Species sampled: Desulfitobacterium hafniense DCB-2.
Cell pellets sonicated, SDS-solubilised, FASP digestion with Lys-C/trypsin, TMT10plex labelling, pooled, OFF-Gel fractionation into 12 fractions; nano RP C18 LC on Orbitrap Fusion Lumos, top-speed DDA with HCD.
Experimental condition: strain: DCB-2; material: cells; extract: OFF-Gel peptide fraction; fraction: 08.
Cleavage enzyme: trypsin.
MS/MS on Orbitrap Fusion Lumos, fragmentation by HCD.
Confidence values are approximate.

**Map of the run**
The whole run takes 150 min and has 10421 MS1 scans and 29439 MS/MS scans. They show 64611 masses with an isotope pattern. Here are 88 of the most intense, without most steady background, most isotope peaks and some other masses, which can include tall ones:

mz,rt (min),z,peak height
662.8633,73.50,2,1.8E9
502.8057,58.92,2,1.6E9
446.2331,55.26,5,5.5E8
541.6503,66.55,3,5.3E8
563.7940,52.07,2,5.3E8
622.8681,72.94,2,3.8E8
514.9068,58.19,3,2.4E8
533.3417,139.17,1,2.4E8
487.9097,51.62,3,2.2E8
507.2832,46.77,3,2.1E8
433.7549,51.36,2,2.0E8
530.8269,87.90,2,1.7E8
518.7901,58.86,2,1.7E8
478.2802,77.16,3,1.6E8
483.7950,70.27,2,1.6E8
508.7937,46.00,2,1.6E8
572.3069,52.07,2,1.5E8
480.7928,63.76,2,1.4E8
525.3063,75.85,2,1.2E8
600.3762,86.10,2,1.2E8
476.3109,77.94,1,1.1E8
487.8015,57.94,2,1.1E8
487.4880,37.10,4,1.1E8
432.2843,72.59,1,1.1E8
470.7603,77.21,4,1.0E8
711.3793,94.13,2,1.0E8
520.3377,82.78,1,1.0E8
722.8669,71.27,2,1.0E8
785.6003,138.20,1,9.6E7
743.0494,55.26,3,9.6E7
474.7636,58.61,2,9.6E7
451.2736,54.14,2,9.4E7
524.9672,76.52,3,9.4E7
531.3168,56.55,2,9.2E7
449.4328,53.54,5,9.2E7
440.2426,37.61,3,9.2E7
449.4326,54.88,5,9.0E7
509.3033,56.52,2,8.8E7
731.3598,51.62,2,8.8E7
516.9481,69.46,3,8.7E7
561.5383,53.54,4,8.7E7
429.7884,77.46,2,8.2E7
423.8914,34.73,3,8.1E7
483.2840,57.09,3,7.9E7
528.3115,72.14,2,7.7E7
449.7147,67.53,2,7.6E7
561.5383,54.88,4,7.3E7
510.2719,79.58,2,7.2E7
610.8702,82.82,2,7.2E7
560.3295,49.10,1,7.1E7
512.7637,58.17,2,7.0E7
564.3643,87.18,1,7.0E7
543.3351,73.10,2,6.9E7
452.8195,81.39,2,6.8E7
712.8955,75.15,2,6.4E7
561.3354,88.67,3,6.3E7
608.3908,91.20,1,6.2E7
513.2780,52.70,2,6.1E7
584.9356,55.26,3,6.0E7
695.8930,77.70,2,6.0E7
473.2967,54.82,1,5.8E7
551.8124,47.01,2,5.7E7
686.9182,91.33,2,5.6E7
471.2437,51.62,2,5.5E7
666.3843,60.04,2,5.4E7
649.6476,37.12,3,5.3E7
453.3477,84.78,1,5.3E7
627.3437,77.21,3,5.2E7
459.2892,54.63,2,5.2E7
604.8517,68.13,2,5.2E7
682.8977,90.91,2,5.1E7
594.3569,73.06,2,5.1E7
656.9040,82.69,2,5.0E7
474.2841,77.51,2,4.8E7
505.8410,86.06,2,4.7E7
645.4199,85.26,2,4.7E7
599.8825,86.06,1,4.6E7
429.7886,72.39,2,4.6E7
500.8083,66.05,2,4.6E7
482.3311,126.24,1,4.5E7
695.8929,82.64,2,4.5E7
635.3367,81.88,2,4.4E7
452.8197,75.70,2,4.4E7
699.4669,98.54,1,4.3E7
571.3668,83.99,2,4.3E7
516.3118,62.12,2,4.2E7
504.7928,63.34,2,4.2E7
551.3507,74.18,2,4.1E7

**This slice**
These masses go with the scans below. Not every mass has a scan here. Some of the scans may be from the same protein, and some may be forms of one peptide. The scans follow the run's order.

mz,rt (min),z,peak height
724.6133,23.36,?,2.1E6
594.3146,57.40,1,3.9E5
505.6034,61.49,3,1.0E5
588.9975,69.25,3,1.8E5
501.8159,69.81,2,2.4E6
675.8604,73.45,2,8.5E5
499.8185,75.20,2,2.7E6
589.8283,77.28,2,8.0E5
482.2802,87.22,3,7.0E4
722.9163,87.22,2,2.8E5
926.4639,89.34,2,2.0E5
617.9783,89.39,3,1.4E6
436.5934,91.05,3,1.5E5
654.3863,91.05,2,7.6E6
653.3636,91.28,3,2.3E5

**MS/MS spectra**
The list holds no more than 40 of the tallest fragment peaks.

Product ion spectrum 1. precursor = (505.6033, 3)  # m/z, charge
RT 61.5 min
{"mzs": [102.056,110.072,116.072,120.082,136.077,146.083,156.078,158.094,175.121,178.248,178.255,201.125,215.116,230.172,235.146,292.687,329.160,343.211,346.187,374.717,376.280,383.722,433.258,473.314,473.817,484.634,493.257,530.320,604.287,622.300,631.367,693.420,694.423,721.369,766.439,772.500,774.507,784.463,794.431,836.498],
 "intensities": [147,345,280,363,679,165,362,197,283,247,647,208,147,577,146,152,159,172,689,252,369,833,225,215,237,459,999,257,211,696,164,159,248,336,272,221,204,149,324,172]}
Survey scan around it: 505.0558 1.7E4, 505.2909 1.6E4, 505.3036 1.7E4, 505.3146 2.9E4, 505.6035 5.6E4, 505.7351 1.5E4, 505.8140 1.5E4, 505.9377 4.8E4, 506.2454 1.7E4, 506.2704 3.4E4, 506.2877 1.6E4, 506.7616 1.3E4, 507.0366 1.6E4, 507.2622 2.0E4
Possible identities:
1. K(+229.16)GDTYVEFGGGR	0.50
2. (+229.16)-KGDTYVEFGGGR	0.45
The peaks do not settle the modification site.
Source protein: CO-methylating acetyl-CoA synthase (Dhaf_2797, B8FXA2)
Identified fragments for the first candidate: {"E immonium": 102.056, "F immonium": 120.082, "Y immonium": 136.077, "y1-NH3": 158.094, "y1": 175.121, "y2-NH3": 215.116, "intact tag": 230.172, "y4-NH3": 329.160, "y4": 346.187, "y5": 493.257, "b3": 530.320, "y6-H2O": 604.287, "y6": 622.300, "b4": 631.367, "y7": 721.369, "a5": 766.439, "b5": 794.431}

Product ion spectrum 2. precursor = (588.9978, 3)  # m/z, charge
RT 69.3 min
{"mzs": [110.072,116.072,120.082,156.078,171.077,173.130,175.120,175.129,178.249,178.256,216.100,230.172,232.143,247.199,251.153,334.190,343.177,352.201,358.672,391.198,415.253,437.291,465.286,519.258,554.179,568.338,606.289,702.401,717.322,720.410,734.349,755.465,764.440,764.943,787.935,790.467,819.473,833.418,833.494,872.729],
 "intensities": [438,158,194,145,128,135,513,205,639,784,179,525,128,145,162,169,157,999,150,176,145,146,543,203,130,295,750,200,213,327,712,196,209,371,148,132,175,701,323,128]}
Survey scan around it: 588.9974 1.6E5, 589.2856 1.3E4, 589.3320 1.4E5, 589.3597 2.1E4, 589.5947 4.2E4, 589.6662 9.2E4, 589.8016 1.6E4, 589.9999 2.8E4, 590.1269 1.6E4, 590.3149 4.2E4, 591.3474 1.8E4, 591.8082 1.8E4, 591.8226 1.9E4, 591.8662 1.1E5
Possible identities:
1. ITHLPTGIVVQSQSER	0.99
Source protein: Peptide chain release factor 2 (prfB, B8FYY9)
Identified fragments: {"H immonium": 110.072, "y1": 175.120, "internal QS": 216.100, "internal HL": 251.153, "b3-H2O": 334.190, "b3": 352.201, "y6-H2O 2+": 358.672, "y3": 391.198, "a4": 437.291, "b4": 465.286, "y4": 519.258, "y5": 606.289, "b7-H2O": 702.401, "y6-NH3": 717.322, "b7": 720.410, "y6": 734.349, "y7": 833.418, "b8": 833.494}

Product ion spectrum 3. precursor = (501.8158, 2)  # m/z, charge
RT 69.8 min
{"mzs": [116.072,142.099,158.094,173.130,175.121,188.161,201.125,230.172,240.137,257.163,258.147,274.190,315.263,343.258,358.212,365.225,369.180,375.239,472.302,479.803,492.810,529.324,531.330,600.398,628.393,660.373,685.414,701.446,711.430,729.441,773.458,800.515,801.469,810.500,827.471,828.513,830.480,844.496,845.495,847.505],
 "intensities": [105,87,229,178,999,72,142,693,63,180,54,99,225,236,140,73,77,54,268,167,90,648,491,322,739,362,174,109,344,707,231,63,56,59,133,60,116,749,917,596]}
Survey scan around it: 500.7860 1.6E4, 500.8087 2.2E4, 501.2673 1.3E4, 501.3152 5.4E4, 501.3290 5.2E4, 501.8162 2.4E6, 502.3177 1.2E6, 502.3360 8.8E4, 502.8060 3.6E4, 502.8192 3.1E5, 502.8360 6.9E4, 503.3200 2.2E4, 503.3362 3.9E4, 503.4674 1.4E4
Possible identities:
1. (+229.16)-IEGVTVR	0.99
Source protein: 2-alkenal reductase (Dhaf_4915, B8G0H3)
Identified fragments: {"y1-NH3": 158.094, "internal VT-CO": 173.130, "y1": 175.121, "internal VT": 201.125, "intact tag": 230.172, "internal GVT-H2O": 240.137, "y2-NH3": 257.163, "internal GVT": 258.147, "y2": 274.190, "a1": 315.263, "b1": 343.258, "y3-NH3": 358.212, "y3": 375.239, "b2": 472.302, "precursor-H2O 2+": 492.810, "b3": 529.324, "y5": 531.330, "a4": 600.398, "b4": 628.393, "y6": 660.373, "a5": 701.446, "b5-H2O": 711.430, "b5": 729.441, "a6": 800.515, "b6-H2O": 810.500, "b6": 828.513}

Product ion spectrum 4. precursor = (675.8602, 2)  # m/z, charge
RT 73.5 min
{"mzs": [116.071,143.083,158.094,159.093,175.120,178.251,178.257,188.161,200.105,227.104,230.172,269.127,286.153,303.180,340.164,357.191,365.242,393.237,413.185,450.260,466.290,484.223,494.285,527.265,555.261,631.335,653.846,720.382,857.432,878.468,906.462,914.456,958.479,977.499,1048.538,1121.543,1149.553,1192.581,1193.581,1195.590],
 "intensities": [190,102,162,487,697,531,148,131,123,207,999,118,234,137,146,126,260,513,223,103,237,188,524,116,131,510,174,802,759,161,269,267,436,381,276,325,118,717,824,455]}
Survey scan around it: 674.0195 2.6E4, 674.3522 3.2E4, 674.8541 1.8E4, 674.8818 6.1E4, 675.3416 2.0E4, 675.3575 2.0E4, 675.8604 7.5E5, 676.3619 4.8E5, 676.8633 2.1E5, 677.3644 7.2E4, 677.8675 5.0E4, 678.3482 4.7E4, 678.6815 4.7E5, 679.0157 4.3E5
Possible identities:
1. (+229.16)-YTPEWAAQR	0.99
Source protein: 2-alkenal reductase (Dhaf_4915, B8G0H3)
Identified fragments: {"internal AA": 143.083, "y1-NH3": 158.094, "W immonium": 159.093, "y1": 175.120, "internal AQ": 200.105, "internal PE": 227.104, "intact tag": 230.172, "y2-NH3": 286.153, "y2": 303.180, "y3-NH3": 357.191, "a1": 365.242, "b1": 393.237, "internal PEW": 413.185, "a2": 466.290, "internal PEWA": 484.223, "b2": 494.285, "internal PEWAA": 555.261, "y5": 631.335, "b4": 720.382, "y7": 857.432, "a5": 878.468, "b5": 906.462, "y8": 958.479, "b6": 977.499, "b7": 1048.538}

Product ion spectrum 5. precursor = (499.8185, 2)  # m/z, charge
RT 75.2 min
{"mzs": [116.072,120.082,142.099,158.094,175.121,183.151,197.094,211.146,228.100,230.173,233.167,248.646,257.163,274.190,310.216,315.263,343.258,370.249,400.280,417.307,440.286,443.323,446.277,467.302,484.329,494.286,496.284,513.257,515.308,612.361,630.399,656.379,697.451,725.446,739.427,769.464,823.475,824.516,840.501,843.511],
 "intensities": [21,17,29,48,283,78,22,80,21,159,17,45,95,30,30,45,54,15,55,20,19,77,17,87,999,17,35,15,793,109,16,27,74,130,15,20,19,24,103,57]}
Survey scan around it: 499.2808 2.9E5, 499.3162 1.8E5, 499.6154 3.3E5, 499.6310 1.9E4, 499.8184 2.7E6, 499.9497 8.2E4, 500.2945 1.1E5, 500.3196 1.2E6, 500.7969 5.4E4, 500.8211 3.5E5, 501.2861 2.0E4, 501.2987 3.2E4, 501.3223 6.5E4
Possible identities:
1. (+229.16)-LGDPIVR	0.99
Source protein: CO-methylating acetyl-CoA synthase (Dhaf_2797, B8FXA2)
Identified fragments: {"y1-NH3": 158.094, "y1": 175.121, "internal PI-CO": 183.151, "internal PI": 211.146, "intact tag": 230.173, "y2-NH3": 257.163, "y2": 274.190, "internal PIV": 310.216, "a1": 315.263, "b1": 343.258, "y3-NH3": 370.249, "b2": 400.280, "y4-NH3": 467.302, "y4": 484.329, "b3": 515.308, "b4": 612.361, "y6": 656.379, "a5": 697.451, "b5": 725.446, "b6": 824.516}

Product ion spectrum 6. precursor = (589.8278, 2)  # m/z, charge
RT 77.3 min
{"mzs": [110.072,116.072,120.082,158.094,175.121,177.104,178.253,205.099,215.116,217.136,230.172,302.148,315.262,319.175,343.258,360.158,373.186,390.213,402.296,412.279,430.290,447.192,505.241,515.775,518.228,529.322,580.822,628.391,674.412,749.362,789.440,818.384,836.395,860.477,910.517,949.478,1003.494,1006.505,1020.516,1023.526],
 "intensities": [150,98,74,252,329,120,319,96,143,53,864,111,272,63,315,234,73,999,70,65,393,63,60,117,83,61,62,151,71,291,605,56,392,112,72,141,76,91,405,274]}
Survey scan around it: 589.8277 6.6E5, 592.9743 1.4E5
Possible identities:
1. (+229.16)-ISPFDASGR	0.99
Source protein: Peptide chain release factor 2 (prfB, B8FYY9)
Identified fragments: {"F immonium": 120.082, "y1-NH3": 158.094, "y1": 175.121, "y2-NH3": 215.116, "intact tag": 230.172, "y3-NH3": 302.148, "a1": 315.262, "y3": 319.175, "b1": 343.258, "internal PFD": 360.158, "y4-NH3": 373.186, "y4": 390.213, "a2": 402.296, "b2-H2O": 412.279, "b2": 430.290, "internal SPFD": 447.192, "y5": 505.241, "internal PFDAS": 518.228, "precursor-H2O 2+": 580.822, "b4": 674.412, "y7": 749.362, "b5": 789.440, "y8-H2O": 818.384, "y8": 836.395, "b6": 860.477}

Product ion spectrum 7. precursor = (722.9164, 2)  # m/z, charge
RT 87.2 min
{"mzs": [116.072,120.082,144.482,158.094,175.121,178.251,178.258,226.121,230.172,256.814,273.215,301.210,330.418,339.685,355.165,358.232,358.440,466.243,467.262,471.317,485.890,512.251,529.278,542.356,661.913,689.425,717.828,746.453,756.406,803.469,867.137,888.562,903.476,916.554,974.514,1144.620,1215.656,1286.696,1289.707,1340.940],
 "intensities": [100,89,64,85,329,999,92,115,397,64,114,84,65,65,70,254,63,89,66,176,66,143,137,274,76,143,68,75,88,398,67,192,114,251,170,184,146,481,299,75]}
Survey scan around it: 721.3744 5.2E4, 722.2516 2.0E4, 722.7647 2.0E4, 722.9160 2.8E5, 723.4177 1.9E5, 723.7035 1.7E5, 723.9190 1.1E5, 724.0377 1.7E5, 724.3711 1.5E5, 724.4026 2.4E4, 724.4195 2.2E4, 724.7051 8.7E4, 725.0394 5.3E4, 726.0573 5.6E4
Possible identities:
1. (+229.16)-AGLAFGGIPAGQ(+0.98)R	0.95
Source protein: CO-methylating acetyl-CoA synthase (Dhaf_2797, B8FXA2)
Identified fragments: {"F immonium": 120.082, "y1-NH3": 158.094, "y1": 175.121, "internal PAG": 226.121, "intact tag": 230.172, "a1": 273.215, "b1": 301.210, "internal PAGQ(+0.98)": 355.165, "b2": 358.232, "b3": 471.317, "y5-NH3": 512.251, "y5": 529.278, "b4": 542.356, "b5": 689.425, "b6": 746.453, "y8": 756.406, "b7": 803.469, "a8": 888.562, "y9": 903.476, "b8": 916.554, "y10": 974.514, "y12": 1144.620}

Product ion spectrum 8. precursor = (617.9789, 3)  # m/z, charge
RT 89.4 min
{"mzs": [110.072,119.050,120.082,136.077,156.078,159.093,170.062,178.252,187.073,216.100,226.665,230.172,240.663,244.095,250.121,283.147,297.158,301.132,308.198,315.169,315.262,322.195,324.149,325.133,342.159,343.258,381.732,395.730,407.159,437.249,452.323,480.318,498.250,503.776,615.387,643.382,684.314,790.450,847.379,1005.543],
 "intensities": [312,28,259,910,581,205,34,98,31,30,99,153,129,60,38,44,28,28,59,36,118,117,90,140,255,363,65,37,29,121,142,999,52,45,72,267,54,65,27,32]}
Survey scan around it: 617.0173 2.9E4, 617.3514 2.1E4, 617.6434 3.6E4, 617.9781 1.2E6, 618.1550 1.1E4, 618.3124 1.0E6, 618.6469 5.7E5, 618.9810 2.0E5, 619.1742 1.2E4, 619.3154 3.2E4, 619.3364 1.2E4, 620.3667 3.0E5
Possible identities:
1. (+229.16)-IHYFTNYGEGVWH	0.99
Source protein: CO-methylating acetyl-CoA synthase (Dhaf_2797, B8FXA2)
Identified fragments: {"H immonium": 110.072, "F immonium": 120.082, "Y immonium": 136.077, "y1": 156.078, "W immonium": 159.093, "internal GE": 187.073, "internal TN": 216.100, "intact tag": 230.172, "b2 2+": 240.663, "internal GEG": 244.095, "internal HY": 301.132, "a1": 315.262, "b3 2+": 322.195, "y2-H2O": 324.149, "y2": 342.159, "b1": 343.258, "b4 2+": 395.730, "internal YGEG": 407.159, "b5-H2O 2+": 437.249, "a2": 452.323, "b2": 480.318, "y4": 498.250, "a3": 615.387, "b3": 643.382, "y6": 684.314, "b4": 790.450, "y7": 847.379, "b6": 1005.543}

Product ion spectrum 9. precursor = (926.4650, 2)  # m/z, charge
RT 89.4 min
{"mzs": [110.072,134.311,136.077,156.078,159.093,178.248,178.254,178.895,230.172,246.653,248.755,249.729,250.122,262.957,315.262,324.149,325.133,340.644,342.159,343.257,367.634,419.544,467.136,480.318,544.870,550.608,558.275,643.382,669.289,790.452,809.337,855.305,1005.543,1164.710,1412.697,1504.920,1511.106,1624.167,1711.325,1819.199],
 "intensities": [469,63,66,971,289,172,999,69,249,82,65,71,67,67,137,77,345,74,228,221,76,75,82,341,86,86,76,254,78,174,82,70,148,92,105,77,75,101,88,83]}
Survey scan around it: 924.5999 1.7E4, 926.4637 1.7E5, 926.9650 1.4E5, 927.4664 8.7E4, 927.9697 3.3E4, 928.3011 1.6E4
The same neutral mass as scan 8, in a different charge state and at about the same time. The peaks in common include scan 8's b1, b2, b3, b4, b6, y1 and y2.
Possible identities:
1. (+229.16)-IHYFTNYGEGVWH	0.99
Source protein: CO-methylating acetyl-CoA synthase (Dhaf_2797, B8FXA2)
Identified fragments: {"H immonium": 110.072, "Y immonium": 136.077, "y1": 156.078, "W immonium": 159.093, "intact tag": 230.172, "a1": 315.262, "y2-H2O": 324.149, "y2": 342.159, "b1": 343.257, "b2": 480.318, "b3": 643.382, "b4": 790.452, "b6": 1005.543}

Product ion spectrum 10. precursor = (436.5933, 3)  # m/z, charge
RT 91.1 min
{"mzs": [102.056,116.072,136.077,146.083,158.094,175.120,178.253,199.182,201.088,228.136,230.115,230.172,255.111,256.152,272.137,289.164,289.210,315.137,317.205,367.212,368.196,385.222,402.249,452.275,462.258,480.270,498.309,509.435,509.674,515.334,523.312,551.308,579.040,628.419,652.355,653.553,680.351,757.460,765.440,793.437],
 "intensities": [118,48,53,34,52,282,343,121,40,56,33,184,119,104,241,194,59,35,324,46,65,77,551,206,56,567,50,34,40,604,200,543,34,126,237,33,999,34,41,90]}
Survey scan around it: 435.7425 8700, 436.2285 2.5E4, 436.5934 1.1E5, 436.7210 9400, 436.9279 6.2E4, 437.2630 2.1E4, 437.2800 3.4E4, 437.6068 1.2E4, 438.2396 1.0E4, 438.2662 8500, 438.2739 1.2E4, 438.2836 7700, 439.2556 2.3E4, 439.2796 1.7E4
Possible identities:
1. (+229.16)-SYAEILLNR	0.99
Source protein: CO-methylating acetyl-CoA synthase (Dhaf_2797, B8FXA2)
Identified fragments: {"E immonium": 102.056, "Y immonium": 136.077, "y1-NH3": 158.094, "y1": 175.120, "internal AE": 201.088, "internal LN": 228.136, "intact tag": 230.172, "y2-NH3": 272.137, "y2": 289.164, "a1": 289.210, "b1": 317.205, "y3-NH3": 385.222, "y3": 402.249, "a2": 452.275, "b2-H2O": 462.258, "b2": 480.270, "y4-NH3": 498.309, "y4": 515.334, "a3": 523.312, "b3": 551.308, "y5": 628.419, "a4": 652.355, "b4": 680.351, "y6": 757.460, "a5": 765.440, "b5": 793.437}

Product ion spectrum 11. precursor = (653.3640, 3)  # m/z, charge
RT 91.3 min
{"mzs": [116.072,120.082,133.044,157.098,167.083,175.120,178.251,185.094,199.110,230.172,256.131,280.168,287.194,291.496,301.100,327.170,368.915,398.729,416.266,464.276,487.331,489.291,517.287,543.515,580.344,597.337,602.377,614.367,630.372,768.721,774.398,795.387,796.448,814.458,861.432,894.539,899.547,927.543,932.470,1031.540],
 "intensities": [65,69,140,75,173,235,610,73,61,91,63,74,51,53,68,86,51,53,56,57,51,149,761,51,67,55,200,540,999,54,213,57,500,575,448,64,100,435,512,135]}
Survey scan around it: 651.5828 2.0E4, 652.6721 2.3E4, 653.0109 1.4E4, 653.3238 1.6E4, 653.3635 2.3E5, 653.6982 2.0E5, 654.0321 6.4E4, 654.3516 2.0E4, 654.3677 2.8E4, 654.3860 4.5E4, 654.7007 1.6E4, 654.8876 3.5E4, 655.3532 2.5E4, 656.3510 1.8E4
Possible identities:
1. (+229.16)-GTEIPSLVASC(+57.02)PTGAIR	0.99
Source protein: Sulfite reductase, dissimilatory-type beta subunit (Dhaf_0253, B8G0Q2)
Identified fragments: {"C(cam) immonium": 133.044, "internal PS-CO": 157.098, "internal PS-H2O": 167.083, "y1": 175.120, "internal PS": 185.094, "internal PT": 199.110, "intact tag": 230.172, "internal PTG": 256.131, "b1": 287.194, "internal PTGA": 327.170, "y4": 416.266, "a3": 489.291, "b3": 517.287, "y6-NH3": 597.337, "a4": 602.377, "y6": 614.367, "b4": 630.372, "y7": 774.398, "b6-H2O": 796.448, "b6": 814.458, "y8": 861.432, "a7": 899.547, "b7": 927.543, "y9": 932.470, "y10": 1031.540}

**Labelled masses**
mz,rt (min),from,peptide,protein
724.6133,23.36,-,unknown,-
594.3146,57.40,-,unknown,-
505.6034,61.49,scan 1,K(+229.16)GDTYVEFGGGR (site uncertain),CO-methylating acetyl-CoA synthase (B8FXA2)
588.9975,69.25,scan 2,ITHLPTGIVVQSQSER,prfB
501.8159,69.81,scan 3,(+229.16)-IEGVTVR,2-alkenal reductase (B8G0H3)
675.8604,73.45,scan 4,(+229.16)-YTPEWAAQR,2-alkenal reductase (B8G0H3)
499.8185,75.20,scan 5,(+229.16)-LGDPIVR,CO-methylating acetyl-CoA synthase (B8FXA2)
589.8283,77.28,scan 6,(+229.16)-ISPFDASGR,prfB
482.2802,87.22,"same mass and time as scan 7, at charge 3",(+229.16)-AGLAFGGIPAGQ(+0.98)R,CO-methylating acetyl-CoA synthase (B8FXA2)
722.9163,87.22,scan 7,(+229.16)-AGLAFGGIPAGQ(+0.98)R,CO-methylating acetyl-CoA synthase (B8FXA2)
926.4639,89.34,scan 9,(+229.16)-IHYFTNYGEGVWH,CO-methylating acetyl-CoA synthase (B8FXA2)
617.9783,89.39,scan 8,(+229.16)-IHYFTNYGEGVWH,CO-methylating acetyl-CoA synthase (B8FXA2)
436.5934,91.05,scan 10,(+229.16)-SYAEILLNR,CO-methylating acetyl-CoA synthase (B8FXA2)
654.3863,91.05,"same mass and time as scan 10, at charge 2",(+229.16)-SYAEILLNR,CO-methylating acetyl-CoA synthase (B8FXA2)
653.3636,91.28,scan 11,(+229.16)-GTEIPSLVASC(+57.02)PTGAIR,"Sulfite reductase, dissimilatory-type beta subunit (B8G0Q2)"

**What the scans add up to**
- Scans 1, 5, 7, 8, 9 and 10: 5 peptides of CO-methylating acetyl-CoA synthase (Dhaf_2797, B8FXA2). These scans cover residues 34-42, 133-139, 222-234, 332-343 and 404-416 of its 726 residues.
- Scans 2 and 6: 2 peptides of Peptide chain release factor 2 (prfB, B8FYY9). These scans cover residues 202-210 and 262-277 of its 368 residues.
- Scans 3 and 4: 2 peptides of 2-alkenal reductase (Dhaf_4915, B8G0H3). These scans cover residues 299-307 and 338-344 of its 385 residues.